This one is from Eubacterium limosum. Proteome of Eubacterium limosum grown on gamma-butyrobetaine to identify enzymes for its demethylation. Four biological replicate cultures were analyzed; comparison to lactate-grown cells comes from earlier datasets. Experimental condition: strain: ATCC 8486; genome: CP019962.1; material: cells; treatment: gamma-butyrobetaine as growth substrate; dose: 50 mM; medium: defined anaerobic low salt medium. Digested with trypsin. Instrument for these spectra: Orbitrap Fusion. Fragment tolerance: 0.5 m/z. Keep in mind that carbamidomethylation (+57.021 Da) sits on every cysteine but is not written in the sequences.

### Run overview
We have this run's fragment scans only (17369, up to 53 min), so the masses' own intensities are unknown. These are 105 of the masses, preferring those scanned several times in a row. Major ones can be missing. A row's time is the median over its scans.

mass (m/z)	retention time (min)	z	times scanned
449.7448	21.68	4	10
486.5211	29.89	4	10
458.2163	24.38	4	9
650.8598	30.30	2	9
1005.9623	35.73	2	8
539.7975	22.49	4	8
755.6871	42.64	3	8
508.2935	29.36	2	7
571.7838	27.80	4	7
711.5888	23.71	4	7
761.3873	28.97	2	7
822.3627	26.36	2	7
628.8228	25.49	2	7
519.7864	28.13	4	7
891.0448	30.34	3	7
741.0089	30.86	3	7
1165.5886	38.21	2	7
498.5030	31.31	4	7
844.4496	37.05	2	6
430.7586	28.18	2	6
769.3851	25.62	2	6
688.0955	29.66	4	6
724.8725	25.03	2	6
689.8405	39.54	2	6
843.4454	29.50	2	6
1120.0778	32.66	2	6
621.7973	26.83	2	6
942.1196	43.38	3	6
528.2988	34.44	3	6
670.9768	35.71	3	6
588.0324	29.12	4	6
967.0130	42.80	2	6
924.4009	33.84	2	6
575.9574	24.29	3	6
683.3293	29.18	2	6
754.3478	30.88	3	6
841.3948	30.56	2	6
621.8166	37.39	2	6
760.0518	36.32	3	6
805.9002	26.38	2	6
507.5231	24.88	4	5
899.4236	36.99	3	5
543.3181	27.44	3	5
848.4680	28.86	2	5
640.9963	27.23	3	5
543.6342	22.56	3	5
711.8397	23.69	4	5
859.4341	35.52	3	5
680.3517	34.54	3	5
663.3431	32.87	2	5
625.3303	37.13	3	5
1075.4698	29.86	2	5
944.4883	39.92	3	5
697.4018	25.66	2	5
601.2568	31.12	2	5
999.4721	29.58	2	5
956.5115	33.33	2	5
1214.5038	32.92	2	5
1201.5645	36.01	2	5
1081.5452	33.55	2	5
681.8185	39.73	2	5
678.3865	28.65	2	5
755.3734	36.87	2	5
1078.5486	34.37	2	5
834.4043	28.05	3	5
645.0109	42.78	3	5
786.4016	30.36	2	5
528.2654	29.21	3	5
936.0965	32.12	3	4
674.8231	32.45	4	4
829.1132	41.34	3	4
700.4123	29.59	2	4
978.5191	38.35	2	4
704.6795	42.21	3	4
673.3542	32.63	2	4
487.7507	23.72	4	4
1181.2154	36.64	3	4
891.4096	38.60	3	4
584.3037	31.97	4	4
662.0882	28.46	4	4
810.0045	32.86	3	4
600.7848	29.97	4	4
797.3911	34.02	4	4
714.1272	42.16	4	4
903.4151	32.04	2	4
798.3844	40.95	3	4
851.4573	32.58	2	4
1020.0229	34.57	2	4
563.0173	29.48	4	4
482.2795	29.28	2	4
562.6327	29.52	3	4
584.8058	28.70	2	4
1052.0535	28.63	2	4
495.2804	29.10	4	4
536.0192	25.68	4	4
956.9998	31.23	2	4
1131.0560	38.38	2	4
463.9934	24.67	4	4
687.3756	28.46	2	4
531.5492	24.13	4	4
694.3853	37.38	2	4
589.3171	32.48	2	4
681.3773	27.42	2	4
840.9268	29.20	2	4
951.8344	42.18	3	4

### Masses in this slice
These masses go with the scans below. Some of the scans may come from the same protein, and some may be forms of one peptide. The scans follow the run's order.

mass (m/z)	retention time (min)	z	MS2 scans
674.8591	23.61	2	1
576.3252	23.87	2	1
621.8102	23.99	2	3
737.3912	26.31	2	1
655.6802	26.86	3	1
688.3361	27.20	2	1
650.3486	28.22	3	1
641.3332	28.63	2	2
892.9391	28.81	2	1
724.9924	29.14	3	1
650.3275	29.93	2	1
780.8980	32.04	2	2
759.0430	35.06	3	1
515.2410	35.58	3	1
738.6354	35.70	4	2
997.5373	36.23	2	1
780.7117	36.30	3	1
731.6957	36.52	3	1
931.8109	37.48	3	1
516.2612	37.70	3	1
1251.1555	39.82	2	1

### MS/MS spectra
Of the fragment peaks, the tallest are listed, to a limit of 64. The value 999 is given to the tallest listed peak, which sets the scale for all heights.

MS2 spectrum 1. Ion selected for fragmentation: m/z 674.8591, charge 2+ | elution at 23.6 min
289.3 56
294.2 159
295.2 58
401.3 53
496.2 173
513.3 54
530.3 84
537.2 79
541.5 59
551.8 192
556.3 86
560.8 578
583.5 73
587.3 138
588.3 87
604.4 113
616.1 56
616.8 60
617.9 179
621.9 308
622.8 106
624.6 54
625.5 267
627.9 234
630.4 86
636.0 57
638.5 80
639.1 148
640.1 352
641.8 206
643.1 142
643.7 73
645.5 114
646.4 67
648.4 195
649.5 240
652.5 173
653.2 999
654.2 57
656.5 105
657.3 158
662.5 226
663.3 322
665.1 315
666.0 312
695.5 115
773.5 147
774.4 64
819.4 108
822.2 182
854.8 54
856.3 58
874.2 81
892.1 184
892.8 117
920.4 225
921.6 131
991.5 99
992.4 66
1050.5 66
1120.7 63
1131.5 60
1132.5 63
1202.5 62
Ranking:
- VEEAFKDQIAAK (prob. 99%)
From: NADH-quinone oxidoreductase subunit NuoF (PTZ04_05915, A0ABT5ULK6)
What each peak is: 560.8 y10++; 625.5 y11++; 920.4 y8+; 496.2 y9++; 773.5 y7+; 921.6 y8+ isotope; 645.5 y6+; 819.4 b7+; 991.5 y9+; 530.3 y5+; 992.4 y9+ isotope; 774.4 y7+ isotope; 1120.7 y10+; 1202.5 b11+; 1131.5 b10+; 289.3 y3+; 513.3 y5-NH3+

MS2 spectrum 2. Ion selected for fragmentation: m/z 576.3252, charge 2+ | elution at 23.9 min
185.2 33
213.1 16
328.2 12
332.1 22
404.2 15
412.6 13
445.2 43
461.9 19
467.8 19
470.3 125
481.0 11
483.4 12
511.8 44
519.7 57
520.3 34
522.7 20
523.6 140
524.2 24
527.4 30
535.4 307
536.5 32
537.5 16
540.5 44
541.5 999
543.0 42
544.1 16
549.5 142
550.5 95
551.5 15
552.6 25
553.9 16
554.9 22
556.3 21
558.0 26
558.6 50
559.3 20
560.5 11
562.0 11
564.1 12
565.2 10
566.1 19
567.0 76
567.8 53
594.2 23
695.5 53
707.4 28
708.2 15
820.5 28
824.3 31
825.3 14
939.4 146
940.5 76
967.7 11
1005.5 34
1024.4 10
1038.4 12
Ranking:
- IVDEHILGQK (prob. 99%)
From: NADH-quinone oxidoreductase subunit NuoF (PTZ04_05915, A0ABT5ULK6)
What each peak is: 541.5 y5-NH3+; 939.4 y8+; 470.3 y8++; 940.5 y8+ isotope; 519.7 y9++; 695.5 y6+; 558.6 y5+; 445.2 y4+; 1005.5 b9+; 185.2 a2+; 820.5 b7+; 707.4 b6+; 594.2 b5+; 332.1 y3+

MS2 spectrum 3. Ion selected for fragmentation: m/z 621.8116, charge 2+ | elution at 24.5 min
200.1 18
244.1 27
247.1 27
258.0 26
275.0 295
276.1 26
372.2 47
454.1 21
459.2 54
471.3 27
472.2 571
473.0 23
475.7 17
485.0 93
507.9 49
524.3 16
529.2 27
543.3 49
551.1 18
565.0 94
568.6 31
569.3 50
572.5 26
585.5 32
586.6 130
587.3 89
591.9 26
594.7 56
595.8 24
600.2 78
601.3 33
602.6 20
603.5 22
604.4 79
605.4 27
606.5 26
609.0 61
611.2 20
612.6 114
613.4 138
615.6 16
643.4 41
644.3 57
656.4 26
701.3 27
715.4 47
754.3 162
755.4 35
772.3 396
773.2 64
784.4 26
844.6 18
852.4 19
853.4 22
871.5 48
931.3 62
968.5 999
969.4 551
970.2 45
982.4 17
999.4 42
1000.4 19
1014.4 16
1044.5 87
Ranking:
- NCPVEAISGAPK (prob. 99%)
From: NADH-quinone oxidoreductase subunit NuoF (PTZ04_05915, A0ABT5ULK6)
What each peak is: 968.5 y10+; 969.4 y10+ isotope; 772.3 y8+; 275.0 b2+; 754.3 y8-H2O+; 612.6 prec-H2O++; 565.0 y11++; 485.0 y10++; 600.2 b5+; 773.2 y8+ isotope; 459.2 y5+; 999.4 b10+; 643.4 y7+; 601.3 b5+ isotope; 247.1 a2+; 244.1 y2+; 784.4 b7+; 258.0 b2-NH3+; 454.1 b4-NH3+; 1000.4 b10+ isotope; 982.4 b10-NH3+

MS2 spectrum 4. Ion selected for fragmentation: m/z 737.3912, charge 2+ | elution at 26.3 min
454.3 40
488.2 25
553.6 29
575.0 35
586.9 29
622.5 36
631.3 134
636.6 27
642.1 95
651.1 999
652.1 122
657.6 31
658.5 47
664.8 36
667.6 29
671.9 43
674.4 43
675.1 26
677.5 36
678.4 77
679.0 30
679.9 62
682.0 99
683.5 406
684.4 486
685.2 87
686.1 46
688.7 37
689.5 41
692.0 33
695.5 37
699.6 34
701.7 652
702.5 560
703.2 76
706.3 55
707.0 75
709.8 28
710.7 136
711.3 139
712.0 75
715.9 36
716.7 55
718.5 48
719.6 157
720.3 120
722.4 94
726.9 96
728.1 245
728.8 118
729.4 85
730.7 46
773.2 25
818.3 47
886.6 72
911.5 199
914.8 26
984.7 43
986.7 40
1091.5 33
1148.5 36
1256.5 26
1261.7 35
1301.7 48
Ranking:
- VIIGQ[Deamidated]GSCGIAAGAAK (prob. 35%)
From: NADH-quinone oxidoreductase subunit NuoF (PTZ04_05915, A0ABT5ULK6), if the peptide is right
What each peak is: 631.3 y14++; 658.5 y8+; 818.3 y9+; 986.7 b10+; 1148.5 y13+; 1261.7 y14+; 1091.5 y12+; 488.2 y6+

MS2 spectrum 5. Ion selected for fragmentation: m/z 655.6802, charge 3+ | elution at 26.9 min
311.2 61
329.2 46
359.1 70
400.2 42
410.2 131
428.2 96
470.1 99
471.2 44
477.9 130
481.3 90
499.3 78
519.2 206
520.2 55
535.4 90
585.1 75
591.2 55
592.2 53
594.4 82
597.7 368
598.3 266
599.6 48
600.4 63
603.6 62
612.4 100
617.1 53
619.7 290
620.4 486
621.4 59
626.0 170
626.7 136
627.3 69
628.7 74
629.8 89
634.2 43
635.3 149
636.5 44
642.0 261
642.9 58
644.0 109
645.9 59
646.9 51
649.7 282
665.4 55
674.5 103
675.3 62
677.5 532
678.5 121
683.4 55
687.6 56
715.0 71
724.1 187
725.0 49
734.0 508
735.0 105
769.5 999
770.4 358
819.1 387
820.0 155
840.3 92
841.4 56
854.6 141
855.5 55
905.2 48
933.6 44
Ranking:
- VGTAVAIANVDAHAGVPGAM[Oxidation]K (prob. 98%)
From: Ribulokinase (araB, A0AAC9QUT7)
What each peak is: 769.5 y16++; 677.5 y14++; 734.0 y15++; 819.1 y17++; 649.7 prec-H2O+++; 642.0 y13++; 519.2 y5+; 724.1 b16++; 854.6 y18++; 410.2 b5-H2O+; 477.9 y10++; 674.5 b15++; 612.4 b7+; 428.2 b5+; 481.3 b6-H2O+; 535.4 y11++; 594.4 b7-H2O+; 499.3 b6+; 311.2 b4-H2O+; 645.9 b14++; 520.2 y5+ isotope; 683.4 b8+; 905.2 y19++; 329.2 b4+; 933.6 y20++

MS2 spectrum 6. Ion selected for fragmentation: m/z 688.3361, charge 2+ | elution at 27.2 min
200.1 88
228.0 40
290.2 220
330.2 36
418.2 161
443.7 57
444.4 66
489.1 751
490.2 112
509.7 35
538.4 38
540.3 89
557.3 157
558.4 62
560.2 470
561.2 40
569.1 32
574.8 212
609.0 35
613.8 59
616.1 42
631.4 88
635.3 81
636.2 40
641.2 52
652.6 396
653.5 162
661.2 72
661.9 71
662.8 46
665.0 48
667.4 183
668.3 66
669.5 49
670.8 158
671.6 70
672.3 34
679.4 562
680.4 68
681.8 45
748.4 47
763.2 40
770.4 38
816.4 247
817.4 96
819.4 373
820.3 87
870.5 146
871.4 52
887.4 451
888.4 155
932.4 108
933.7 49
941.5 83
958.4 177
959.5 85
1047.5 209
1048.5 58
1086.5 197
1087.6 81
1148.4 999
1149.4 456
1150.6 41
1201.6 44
Ranking:
- NITDLQMAAQDR (prob. 99%)
From: NADH-quinone oxidoreductase subunit NuoF (PTZ04_05915, A0ABT5ULK6)
What each peak is: 1148.4 y10+; 489.1 y4+; 679.4 prec-H2O++; 560.2 y5+; 1149.4 y10+ isotope; 887.4 b8+; 819.4 y7+; 816.4 b7+; 290.2 y2+; 574.8 y10++; 1047.5 y9+; 1086.5 b10+; 667.4 b6-H2O+; 958.4 b9+; 418.2 y3+; 557.3 b5+; 888.4 b8+ isotope; 870.5 b8-NH3+; 490.2 y4+ isotope; 932.4 y8+; 817.4 b7+ isotope; 540.3 b5-NH3+; 631.4 y11++; 200.1 a2+; 820.3 y7+ isotope; 959.5 b9+ isotope; 1087.6 b10+ isotope; 558.4 b5+ isotope; 1048.5 y9+ isotope; 871.4 b8-NH3+ isotope; 1201.6 b11+; 228.0 b2+; 561.2 y5+ isotope

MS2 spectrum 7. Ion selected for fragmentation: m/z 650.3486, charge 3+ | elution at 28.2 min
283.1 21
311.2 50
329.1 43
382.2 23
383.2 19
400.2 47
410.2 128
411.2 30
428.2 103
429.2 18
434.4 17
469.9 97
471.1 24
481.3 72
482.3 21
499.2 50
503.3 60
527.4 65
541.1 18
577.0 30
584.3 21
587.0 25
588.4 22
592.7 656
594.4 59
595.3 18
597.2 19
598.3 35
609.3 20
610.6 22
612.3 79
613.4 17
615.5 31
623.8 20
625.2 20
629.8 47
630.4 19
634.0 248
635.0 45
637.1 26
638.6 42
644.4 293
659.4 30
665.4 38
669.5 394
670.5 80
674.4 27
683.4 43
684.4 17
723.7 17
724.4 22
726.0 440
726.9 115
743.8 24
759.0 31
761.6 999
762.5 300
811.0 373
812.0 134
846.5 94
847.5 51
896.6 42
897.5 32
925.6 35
Relative to scan 5, this peptide measures about 15.99 Da lighter. The peaks in common include scan 5's b4+, b5+, b6+, b7+, b8+ and b15++. Moved by the same mass, divided by the ion's charge: scan 5's y5+ to 503.3, y10++ to 469.9, y11++ to 527.4, y13++ to 634.0, y14++ to 669.5.
Ranking:
- VGTAVAIANVDAHAGVPGAMK (prob. 99%)
From: Ribulokinase (araB, A0AAC9QUT7)
What each peak is: 761.6 y16++; 726.0 y15++; 669.5 y14++; 811.0 y17++; 644.4 prec-H2O+++; 634.0 y13++; 410.2 b5-H2O+; 428.2 b5+; 469.9 y10++; 846.5 y18++; 612.3 b7+; 481.3 b6-H2O+; 527.4 y11++; 503.3 y5+; 499.2 b6+; 311.2 b4-H2O+; 329.1 b4+; 683.4 b8+; 896.6 b10+; 925.6 y20++; 411.2 b5-H2O+ isotope; 577.0 y12++; 659.4 y7+; 674.4 b15++; 482.3 b6-H2O+ isotope; 429.2 b5+ isotope; 684.4 b8+ isotope; 613.4 b7+ isotope

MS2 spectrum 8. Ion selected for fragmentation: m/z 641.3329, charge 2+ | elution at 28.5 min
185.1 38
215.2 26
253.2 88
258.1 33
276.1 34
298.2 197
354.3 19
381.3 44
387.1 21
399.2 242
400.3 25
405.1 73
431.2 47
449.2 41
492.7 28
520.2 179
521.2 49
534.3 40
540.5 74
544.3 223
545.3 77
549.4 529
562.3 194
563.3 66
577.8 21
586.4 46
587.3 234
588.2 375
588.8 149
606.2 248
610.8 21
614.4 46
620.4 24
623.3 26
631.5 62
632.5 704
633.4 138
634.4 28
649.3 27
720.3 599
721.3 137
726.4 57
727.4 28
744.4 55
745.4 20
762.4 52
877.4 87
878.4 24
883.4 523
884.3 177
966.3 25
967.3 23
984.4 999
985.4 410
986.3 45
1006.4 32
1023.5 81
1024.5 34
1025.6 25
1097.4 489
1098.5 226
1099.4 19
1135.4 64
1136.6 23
Ranking:
- ALITYSIDEEK (prob. 99%)
From: NADH-quinone oxidoreductase subunit NuoF (PTZ04_05915, A0ABT5ULK6)
What each peak is: 984.4 y8+; 632.5 prec-H2O++; 720.3 y6+; 549.4 y9++; 883.4 y7+; 1097.4 y9+; 985.4 y8+ isotope; 606.2 y10++; 399.2 b4+; 1098.5 y9+ isotope; 544.3 b5-H2O+; 298.2 b3+; 562.3 b5+; 520.2 y4+; 884.3 y7+ isotope; 721.3 y6+ isotope; 877.4 b8+; 545.3 b5-H2O+ isotope; 405.1 y3+; 563.3 b5+ isotope; 1135.4 b10+; 744.4 b7-H2O+; 762.4 b7+; 521.2 y4+ isotope; 381.3 b4-H2O+; 534.3 a5+; 185.1 b2+; 276.1 y2+; 258.1 y2-H2O+; 1006.4 b9+; 492.7 y8++; 649.3 b6+; 400.3 b4+ isotope; 966.3 y8-H2O+; 878.4 b8+ isotope; 1136.6 b10+ isotope; 387.1 y3-H2O+

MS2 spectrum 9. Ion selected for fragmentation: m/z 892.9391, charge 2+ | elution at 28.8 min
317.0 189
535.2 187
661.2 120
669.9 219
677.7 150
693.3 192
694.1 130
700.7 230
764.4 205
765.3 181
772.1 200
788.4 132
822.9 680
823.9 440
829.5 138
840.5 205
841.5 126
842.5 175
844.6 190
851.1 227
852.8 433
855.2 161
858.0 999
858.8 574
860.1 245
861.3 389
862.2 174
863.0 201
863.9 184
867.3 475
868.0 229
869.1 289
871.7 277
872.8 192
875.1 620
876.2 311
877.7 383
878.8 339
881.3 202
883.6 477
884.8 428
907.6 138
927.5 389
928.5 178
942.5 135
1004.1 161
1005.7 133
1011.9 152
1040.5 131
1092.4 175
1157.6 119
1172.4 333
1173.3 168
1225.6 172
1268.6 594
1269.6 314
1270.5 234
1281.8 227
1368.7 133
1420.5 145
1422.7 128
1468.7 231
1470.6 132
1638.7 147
Ranking:
- CGVTVNNLYATGGIAM[Oxidation]K (prob. 99%)
From: Ribulokinase (araB, A0AAC9QUT7)
What each peak is: 1268.6 y12+; 883.6 prec-H2O++; 927.5 y9+; 1269.6 y12+ isotope; 1468.7 y14+; 840.5 b8-H2O+; 764.4 y8+; 693.3 y7+; 317.0 b3+; 535.2 y5+; 928.5 y9+ isotope; 1092.4 b10+; 1638.7 b16+; 1420.5 b14+; 1040.5 y10+; 841.5 b8-H2O+ isotope

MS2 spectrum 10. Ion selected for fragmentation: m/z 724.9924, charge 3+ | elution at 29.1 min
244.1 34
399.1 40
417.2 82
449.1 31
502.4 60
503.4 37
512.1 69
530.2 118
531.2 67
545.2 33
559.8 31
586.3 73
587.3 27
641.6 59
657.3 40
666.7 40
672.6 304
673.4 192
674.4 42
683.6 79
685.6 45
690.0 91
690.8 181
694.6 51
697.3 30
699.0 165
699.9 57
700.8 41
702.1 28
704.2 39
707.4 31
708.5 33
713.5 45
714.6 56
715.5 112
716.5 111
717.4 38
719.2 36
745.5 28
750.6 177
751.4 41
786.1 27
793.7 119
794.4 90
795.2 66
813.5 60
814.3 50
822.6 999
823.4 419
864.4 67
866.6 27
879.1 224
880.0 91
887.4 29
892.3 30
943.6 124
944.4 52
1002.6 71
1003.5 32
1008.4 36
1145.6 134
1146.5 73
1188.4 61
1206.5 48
Ranking:
- TGEEIGSAFYNYPHAVM[Oxidation]DR (prob. 99%)
From: Ribulokinase (araB, A0AAC9QUT7)
What each peak is: 822.6 y14++; 672.6 y17+++; 879.1 y15++; 750.6 y12++; 943.6 y16++; 793.7 y13++; 530.2 b5+; 715.5 b13++; 417.2 b4+; 641.6 y10++; 399.1 b4-H2O+; 559.8 y9++; 892.3 b9+; 745.5 b8+

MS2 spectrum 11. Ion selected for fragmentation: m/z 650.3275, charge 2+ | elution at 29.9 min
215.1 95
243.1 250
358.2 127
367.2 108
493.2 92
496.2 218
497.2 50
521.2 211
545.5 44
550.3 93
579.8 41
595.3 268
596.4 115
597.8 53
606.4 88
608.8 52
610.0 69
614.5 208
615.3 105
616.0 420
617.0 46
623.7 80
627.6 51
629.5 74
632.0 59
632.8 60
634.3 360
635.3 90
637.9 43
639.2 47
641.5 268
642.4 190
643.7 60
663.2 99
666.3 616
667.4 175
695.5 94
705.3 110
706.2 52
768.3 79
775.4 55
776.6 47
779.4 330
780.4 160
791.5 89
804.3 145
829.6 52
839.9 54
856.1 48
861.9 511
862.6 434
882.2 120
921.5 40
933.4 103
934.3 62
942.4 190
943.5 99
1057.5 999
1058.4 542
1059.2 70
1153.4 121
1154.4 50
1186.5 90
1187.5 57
Ranking:
- IEDYLAVEGYK (prob. 99%)
From: NADH-quinone oxidoreductase subunit NuoF (PTZ04_05915, A0ABT5ULK6)
What each peak is: 1057.5 y9+; 666.3 y6+; 1058.4 y9+ isotope; 634.3 b5+; 779.4 y7+; 595.3 y5+; 641.5 prec-H2O++; 243.1 b2+; 496.2 y4+; 521.2 b4+; 942.4 y8+; 667.4 y6+ isotope; 780.4 y7+ isotope; 804.3 b7+; 358.2 b3+; 1153.4 b10+; 596.4 y5+ isotope; 705.3 b6+; 367.2 y3+; 933.4 b8+; 943.5 y8+ isotope; 215.1 a2+; 493.2 a4+; 635.3 b5+ isotope; 1186.5 y10+; 934.3 b8+ isotope; 1187.5 y10+ isotope; 706.2 b6+ isotope; 1154.4 b10+ isotope; 497.2 y4+ isotope

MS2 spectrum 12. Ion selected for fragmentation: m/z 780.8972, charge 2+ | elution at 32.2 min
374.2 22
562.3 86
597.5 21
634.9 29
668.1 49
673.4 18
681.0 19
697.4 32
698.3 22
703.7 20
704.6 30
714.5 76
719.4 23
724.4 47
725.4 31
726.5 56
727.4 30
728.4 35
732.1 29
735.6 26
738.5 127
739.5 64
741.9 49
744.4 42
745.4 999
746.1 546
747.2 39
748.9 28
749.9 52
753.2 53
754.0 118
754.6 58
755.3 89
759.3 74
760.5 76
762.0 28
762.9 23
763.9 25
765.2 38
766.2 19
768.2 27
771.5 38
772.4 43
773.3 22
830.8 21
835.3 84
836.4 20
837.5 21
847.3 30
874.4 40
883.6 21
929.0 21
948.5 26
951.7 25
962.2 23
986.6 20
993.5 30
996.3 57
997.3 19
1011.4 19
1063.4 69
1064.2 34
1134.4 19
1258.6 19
Ranking:
- ILEAADLCICVGAR (prob. 90%)
From: Acetolactate synthase (B2M23_10110, A0AAC9QXK5)
What each peak is: 562.3 y5+; 835.3 y7+; 1063.4 y9+; 726.5 b7+; 1064.2 y9+ isotope; 727.4 b7+ isotope; 948.5 y8+; 836.4 y7+ isotope; 1258.6 b11+

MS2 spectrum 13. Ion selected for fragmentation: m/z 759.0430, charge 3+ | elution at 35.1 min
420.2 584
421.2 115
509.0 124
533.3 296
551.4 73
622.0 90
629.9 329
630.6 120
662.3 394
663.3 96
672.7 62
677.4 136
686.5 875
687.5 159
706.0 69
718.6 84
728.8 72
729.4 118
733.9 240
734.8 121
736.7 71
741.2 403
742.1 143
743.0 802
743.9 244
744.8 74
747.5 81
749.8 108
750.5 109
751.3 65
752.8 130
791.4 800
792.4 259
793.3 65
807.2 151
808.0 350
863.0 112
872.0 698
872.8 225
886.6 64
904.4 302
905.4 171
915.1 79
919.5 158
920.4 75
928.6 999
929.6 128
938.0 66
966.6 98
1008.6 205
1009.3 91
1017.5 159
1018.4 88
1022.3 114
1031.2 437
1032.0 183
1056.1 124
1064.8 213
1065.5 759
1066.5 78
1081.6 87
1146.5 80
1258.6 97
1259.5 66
Ranking:
- ITEGDGRDGDIELLEELCLK (prob. 99%)
From: NADH-quinone oxidoreductase subunit NuoF (PTZ04_05915, A0ABT5ULK6)
What each peak is: 928.6 b17++; 686.5 b13++; 743.0 b14++; 791.4 y6+; 1065.5 b19++; 872.0 b16++; 420.2 y3+; 1031.2 y18++; 662.3 y5+; 629.9 b12++; 904.4 y7+; 533.3 y4+; 792.4 y6+ isotope; 733.9 b14-H2O++; 1008.6 b18++; 905.4 y7+ isotope; 1017.5 y8+; 919.5 b17-H2O++; 677.4 b13-H2O++; 1056.1 b19-H2O++; 729.4 b7+; 421.2 y3+ isotope; 863.0 b16-H2O++; 966.6 y17++; 1258.6 b12+; 663.3 y5+ isotope; 1018.4 y8+ isotope; 1081.6 y19++; 1146.5 y9+; 938.0 y16++; 1259.5 b12+ isotope

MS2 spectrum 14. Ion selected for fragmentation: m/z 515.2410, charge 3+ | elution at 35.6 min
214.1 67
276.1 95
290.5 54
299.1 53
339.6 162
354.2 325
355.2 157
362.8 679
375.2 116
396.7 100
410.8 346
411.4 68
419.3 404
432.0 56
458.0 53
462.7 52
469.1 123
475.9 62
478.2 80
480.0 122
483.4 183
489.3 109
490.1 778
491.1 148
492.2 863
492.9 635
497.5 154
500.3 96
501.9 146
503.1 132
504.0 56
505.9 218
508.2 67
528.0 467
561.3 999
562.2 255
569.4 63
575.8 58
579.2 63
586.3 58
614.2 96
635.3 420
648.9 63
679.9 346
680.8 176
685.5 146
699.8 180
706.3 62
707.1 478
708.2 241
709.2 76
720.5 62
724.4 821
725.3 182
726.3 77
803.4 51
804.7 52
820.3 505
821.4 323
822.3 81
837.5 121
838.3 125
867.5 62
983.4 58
Ranking:
- NAMMMQIYADVTR (prob. 99%)
From: Ribulokinase (araB, A0AAC9QUT7)
What each peak is: 561.3 y5+; 492.2 b8++; 724.4 y6+; 490.1 y4+; 362.8 y6++; 820.3 b7+; 707.1 b6+; 528.0 b9++; 419.3 y7++; 410.8 b7++; 679.9 y11++; 354.2 b6++; 821.4 b7+ isotope; 708.2 b6+ isotope; 483.4 y8++ or b8-H2O++; 725.3 y6+ isotope; 491.1 y4+ isotope; 685.5 b12++; 837.5 y7+; 375.2 y3+; 614.2 y10++; 276.1 y2+; 579.2 b5+; 983.4 b8+; 299.1 b3-H2O+

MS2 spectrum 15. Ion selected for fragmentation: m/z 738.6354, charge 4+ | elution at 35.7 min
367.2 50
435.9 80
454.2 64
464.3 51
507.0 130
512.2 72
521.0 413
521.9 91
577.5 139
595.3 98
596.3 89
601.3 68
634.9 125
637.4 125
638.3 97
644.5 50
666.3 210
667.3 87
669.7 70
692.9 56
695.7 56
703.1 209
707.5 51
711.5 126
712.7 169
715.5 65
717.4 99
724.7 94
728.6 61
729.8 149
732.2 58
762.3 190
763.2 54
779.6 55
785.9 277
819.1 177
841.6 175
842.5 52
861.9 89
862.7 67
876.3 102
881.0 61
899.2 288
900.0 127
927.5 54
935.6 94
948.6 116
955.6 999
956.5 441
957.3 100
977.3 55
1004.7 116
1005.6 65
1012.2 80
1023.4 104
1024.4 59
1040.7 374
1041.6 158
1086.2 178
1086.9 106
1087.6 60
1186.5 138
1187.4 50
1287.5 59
Ranking:
- RVVLQNCGIIDPERIEDYLAVEGYK picked at isotope +2 (prob. 99%)
From: NADH-quinone oxidoreductase subunit NuoF (PTZ04_05915, A0ABT5ULK6)
What each peak is: 955.6 y16++; 521.0 b9++; 1040.7 y18++; 899.2 y15++; 666.3 y6+; 762.3 y7-NH3+ or b19+++; 1086.2 b18++; 819.1 b21+++; 841.6 y14++; 577.5 b10++; 1186.5 y10+; 637.4 y16+++; 634.9 b11++; 1004.7 b17++; 595.3 y5+; 861.9 b22+++; 667.3 y6+ isotope; 435.9 b7++; 1012.2 y17++; 728.6 y12++; 927.5 b8+; 464.3 b8++; 367.2 y3+; 1187.4 y10+ isotope

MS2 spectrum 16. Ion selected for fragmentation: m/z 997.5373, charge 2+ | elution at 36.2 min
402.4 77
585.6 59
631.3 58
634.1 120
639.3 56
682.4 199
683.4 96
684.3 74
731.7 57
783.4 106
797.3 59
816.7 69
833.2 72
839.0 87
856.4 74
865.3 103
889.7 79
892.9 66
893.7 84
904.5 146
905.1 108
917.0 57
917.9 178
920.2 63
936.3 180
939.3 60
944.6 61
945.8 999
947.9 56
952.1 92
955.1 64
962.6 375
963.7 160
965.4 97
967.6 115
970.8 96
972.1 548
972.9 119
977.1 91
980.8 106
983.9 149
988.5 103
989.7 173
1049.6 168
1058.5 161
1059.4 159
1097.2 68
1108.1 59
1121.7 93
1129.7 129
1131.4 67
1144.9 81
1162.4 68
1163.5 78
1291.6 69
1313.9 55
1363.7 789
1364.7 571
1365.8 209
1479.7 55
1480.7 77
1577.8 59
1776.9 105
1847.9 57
Ranking:
- SVLESDPHALIEGMIIAAK (prob. 99%)
From: NADH-quinone oxidoreductase subunit NuoF (PTZ04_05915, A0ABT5ULK6)
What each peak is: 945.8 y9+; 1363.7 y13+; 1364.7 y13+ isotope; 682.4 y13++; 936.3 b9+; 1049.6 b10+; 1058.5 y10+; 904.5 y17++; 1129.7 y11+; 634.1 y12++; 783.4 y15++; 1776.9 b17+; 988.5 prec-H2O++; 865.3 b8+; 839.0 y16-H2O++; 402.4 y4+; 1291.6 b12+; 1162.4 b11+; 631.3 b6+; 1847.9 b18+; 1479.7 b14+

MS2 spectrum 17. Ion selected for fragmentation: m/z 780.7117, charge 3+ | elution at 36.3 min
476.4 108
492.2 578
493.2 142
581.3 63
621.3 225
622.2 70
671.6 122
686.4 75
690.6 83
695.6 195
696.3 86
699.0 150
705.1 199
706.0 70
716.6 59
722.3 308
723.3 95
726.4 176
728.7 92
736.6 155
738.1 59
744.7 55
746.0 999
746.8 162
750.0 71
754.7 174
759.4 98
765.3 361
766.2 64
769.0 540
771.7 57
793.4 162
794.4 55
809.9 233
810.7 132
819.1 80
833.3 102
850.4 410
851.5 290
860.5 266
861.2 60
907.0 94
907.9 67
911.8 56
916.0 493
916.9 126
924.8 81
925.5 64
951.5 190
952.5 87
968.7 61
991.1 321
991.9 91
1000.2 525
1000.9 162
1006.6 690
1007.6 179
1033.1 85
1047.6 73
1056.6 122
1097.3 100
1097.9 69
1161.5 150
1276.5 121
Ranking:
- DLIGTDAFQEADITGATEPFTK (prob. 99%)
From: Acetolactate synthase (B2M23_10110, A0AAC9QXK5)
What each peak is: 746.0 b14++; 492.2 y4+; 1000.2 y19++; 916.0 b18-H2O++; 850.4 y8+; 765.3 b15-H2O++; 991.1 y19-H2O++; 722.3 y6+; 851.5 y8+ isotope; 860.5 b17++; 809.9 b16++; 621.3 y5+; 695.6 b13++; 951.5 y9+; 754.7 y14++; 793.4 y7+; 1161.5 b11+; 493.2 y4+ isotope; 1056.6 y20++; 1276.5 b12+; 476.4 y9++; 723.3 y6+ isotope; 952.5 y9+ isotope; 690.6 y13++; 924.8 b18++; 622.2 y5+ isotope; 1097.9 b21++; 794.4 y7+ isotope

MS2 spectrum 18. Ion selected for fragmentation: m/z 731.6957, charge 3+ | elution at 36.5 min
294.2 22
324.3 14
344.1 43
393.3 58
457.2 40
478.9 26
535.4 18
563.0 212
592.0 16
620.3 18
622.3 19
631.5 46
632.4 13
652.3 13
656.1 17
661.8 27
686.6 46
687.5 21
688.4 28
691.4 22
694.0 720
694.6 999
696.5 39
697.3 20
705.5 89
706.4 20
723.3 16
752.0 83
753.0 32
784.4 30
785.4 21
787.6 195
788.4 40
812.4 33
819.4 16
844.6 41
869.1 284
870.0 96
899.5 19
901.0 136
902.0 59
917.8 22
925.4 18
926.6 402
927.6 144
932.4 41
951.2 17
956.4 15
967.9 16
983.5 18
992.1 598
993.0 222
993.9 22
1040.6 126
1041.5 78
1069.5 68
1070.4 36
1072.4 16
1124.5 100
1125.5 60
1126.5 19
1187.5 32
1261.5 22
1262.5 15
Ranking:
- LPMDYALQHPQDYLDVFK (prob. 99%)
From: Ribulokinase (araB, A0AAC9QUT7)
What each peak is: 694.0 y17+++; 992.1 y16++; 926.6 y15++; 869.1 y14++; 563.0 y9++; 787.6 y13++; 901.0 b15++; 1040.6 y17++; 1124.5 y9+; 705.5 b12++; 752.0 y12++; 1069.5 b9+; 1125.5 y9+ isotope; 393.3 y3+; 631.5 y10++; 932.4 b8+; 457.2 b4+; 1070.4 b9+ isotope; 784.4 y6+; 661.8 y16+++; 294.2 y2+; 1261.5 y10+; 691.4 b6+; 1262.5 y10+ isotope

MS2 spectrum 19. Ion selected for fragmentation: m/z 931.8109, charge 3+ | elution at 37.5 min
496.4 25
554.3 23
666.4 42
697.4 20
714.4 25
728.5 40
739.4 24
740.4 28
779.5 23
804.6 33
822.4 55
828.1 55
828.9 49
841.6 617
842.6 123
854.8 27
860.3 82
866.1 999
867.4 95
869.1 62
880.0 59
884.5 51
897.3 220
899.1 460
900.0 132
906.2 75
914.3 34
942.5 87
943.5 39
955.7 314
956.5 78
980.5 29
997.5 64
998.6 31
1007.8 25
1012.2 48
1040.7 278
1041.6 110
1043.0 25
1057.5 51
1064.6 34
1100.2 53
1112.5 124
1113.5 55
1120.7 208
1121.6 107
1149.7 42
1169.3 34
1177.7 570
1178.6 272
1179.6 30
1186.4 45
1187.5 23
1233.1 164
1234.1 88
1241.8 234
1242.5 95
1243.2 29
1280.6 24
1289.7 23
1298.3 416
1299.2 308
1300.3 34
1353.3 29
Against scan 11, this peptide measures about 1493.77 Da heavier. Shared peaks include that scan's y6+, y7+, y8+, y9+ and y10+.
Ranking:
- VVLQNCGIIDPERIEDYLAVEGYK (prob. 99%)
From: NADH-quinone oxidoreductase subunit NuoF (PTZ04_05915, A0ABT5ULK6)
What each peak is: 866.1 y22+++; 841.6 y14++; 1177.7 y20++; 899.1 y15++; 1298.3 y22++; 955.7 y16++; 1040.7 y18++; 1241.8 y21++; 1120.7 y19++; 1112.5 b10+; 1242.5 b22++; 867.4 b8-NH3+; 942.5 y8+; 997.5 b9+; 869.1 b15++; 1113.5 b10+ isotope; 1100.2 b19++; 1057.5 y9+; 884.5 b8+; 1012.2 y17++; 1186.4 y10+; 666.4 y6+; 1149.7 b20++; 728.5 y12++; 943.5 y8+ isotope; 1064.6 b18++; 804.6 b14++; 998.6 b9+ isotope; 980.5 b9-NH3+; 714.4 b6+; 1187.5 y10+ isotope; 779.5 y7+; 554.3 b5+; 697.4 b6-NH3+

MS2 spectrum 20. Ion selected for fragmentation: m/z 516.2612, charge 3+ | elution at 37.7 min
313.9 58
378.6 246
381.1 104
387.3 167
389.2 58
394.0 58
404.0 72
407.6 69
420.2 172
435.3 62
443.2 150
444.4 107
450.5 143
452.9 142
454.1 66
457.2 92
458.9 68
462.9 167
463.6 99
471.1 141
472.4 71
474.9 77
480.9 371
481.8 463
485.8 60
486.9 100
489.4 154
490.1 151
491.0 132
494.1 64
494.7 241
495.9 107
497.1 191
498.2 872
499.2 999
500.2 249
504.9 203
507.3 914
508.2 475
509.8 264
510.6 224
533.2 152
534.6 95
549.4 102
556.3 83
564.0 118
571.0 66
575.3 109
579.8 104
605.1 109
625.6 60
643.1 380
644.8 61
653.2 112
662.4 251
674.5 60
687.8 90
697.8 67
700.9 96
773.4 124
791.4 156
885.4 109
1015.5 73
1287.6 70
Against scan 13, the neutral mass is about 728.35 Da lighter. Recurring here: that scan's y3+, y4+, y5+ and y6+. Shifted by that mass, divided by the ion's charge: that scan's b14++ to 378.6 (b7++ here), b19++ to 700.9 (b12++ here).
Ranking:
- DGDIELLEELCLK (prob. 99%)
From: NADH-quinone oxidoreductase subunit NuoF (PTZ04_05915, A0ABT5ULK6)
What each peak is: 507.3 b9++; 643.1 b6+; 509.8 y8++; 662.4 y5+; 378.6 b7++; 420.2 y3+; 387.3 y6-H2O++; 791.4 y6+; 533.2 y4+; 443.2 b8++; 452.9 y7++; 885.4 b8+; 700.9 b12++; 687.8 y11++; 1287.6 b11+

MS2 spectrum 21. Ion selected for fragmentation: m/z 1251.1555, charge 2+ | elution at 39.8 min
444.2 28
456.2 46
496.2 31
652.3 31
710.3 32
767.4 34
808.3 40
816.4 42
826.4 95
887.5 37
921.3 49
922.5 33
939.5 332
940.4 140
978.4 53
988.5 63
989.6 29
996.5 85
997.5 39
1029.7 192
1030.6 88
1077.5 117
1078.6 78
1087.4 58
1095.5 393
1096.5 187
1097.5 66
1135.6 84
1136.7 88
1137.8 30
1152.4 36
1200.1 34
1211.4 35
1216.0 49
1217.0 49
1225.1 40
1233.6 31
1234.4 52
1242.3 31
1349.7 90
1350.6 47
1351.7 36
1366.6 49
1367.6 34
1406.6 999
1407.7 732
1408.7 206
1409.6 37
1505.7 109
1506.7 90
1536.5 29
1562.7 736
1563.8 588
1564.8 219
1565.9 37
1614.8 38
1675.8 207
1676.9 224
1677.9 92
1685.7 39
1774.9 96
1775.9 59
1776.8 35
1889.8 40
Ranking:
- TQVDPADVIGVGVDFTACTVLPVK (prob. 99%)
From: Ribulokinase (araB, A0AAC9QUT7)
What each peak is: 1406.6 y13+; 1562.7 y15+; 1407.7 y13+ isotope; 1563.8 y15+ isotope; 1095.5 b11+; 939.5 b9+; 1676.9 y16+ isotope; 1675.8 y16+; 1029.7 y20++; 1096.5 b11+ isotope; 940.4 b9+ isotope; 1077.5 b11-H2O+; 1505.7 y14+; 1774.9 y17+; 826.4 b8+; 1349.7 y12+; 1506.7 y14+ isotope; 1136.7 y22++; 996.5 b10+; 1135.6 y10+; 988.5 y9+; 1775.9 y17+ isotope; 978.4 b10-H2O+; 1366.6 b14+; 921.3 b9-H2O+; 1350.6 y12+ isotope; 456.2 y4+; 816.4 y7+; 1889.8 y18+; 808.3 b8-H2O+; 997.5 b10+ isotope; 1685.7 b17+; 1614.8 b16+; 887.5 y8+; 1152.4 b12+; 1367.6 b14+ isotope; 710.3 b7-NH3+; 1242.3 prec-H2O++; 989.6 y9+ isotope; 444.2 b4+

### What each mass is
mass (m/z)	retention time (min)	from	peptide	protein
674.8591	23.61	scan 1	VEEAFKDQIAAK	NADH-quinone oxidoreductase subunit NuoF (A0ABT5ULK6)
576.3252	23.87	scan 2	IVDEHILGQK	NADH-quinone oxidoreductase subunit NuoF (A0ABT5ULK6)
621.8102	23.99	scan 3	NCPVEAISGAPK	NADH-quinone oxidoreductase subunit NuoF (A0ABT5ULK6)
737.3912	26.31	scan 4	VIIGQ[Deamidated]GSCGIAAGAAK (only a guess)	NADH-quinone oxidoreductase subunit NuoF (A0ABT5ULK6), if the peptide is right
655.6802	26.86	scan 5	VGTAVAIANVDAHAGVPGAM[Oxidation]K	araB
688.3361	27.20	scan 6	NITDLQMAAQDR	NADH-quinone oxidoreductase subunit NuoF (A0ABT5ULK6)
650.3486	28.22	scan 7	VGTAVAIANVDAHAGVPGAMK	araB
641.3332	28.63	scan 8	ALITYSIDEEK	NADH-quinone oxidoreductase subunit NuoF (A0ABT5ULK6)
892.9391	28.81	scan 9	CGVTVNNLYATGGIAM[Oxidation]K	araB
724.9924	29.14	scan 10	TGEEIGSAFYNYPHAVM[Oxidation]DR	araB
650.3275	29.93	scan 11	IEDYLAVEGYK	NADH-quinone oxidoreductase subunit NuoF (A0ABT5ULK6)
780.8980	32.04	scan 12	ILEAADLCICVGAR	Acetolactate synthase (A0AAC9QXK5)
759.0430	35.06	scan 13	ITEGDGRDGDIELLEELCLK	NADH-quinone oxidoreductase subunit NuoF (A0ABT5ULK6)
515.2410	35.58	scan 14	NAMMMQIYADVTR	araB
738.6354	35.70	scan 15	RVVLQNCGIIDPERIEDYLAVEGYK picked at isotope +2	NADH-quinone oxidoreductase subunit NuoF (A0ABT5ULK6)
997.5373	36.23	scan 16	SVLESDPHALIEGMIIAAK	NADH-quinone oxidoreductase subunit NuoF (A0ABT5ULK6)
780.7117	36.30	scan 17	DLIGTDAFQEADITGATEPFTK	Acetolactate synthase (A0AAC9QXK5)
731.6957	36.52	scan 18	LPMDYALQHPQDYLDVFK	araB
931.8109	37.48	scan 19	VVLQNCGIIDPERIEDYLAVEGYK	NADH-quinone oxidoreductase subunit NuoF (A0ABT5ULK6)
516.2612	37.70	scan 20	DGDIELLEELCLK	NADH-quinone oxidoreductase subunit NuoF (A0ABT5ULK6)
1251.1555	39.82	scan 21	TQVDPADVIGVGVDFTACTVLPVK	araB

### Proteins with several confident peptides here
- Scans 1, 2, 3, 6, 8, 11, 13, 15, 16, 19 and 20: 11 peptides of NADH-quinone oxidoreductase subunit NuoF (PTZ04_05915, A0ABT5ULK6). These scans cover residues 22-33, 77-98, 106-130, 196-214, 464-483, 527-537 and 547-558 of its 586 residues. Scan 4 may belong here too.
- Scans 5, 7, 9, 10, 14, 18 and 21: 6 peptides of Ribulokinase (araB, A0AAC9QUT7). These scans cover residues 24-42, 50-67, 77-100, 261-281 and 434-463 of its 556 residues.
- Scans 12 and 17: 2 peptides of Acetolactate synthase (B2M23_10110, A0AAC9QXK5). These scans cover residues 102-123 and 264-277 of its 545 residues.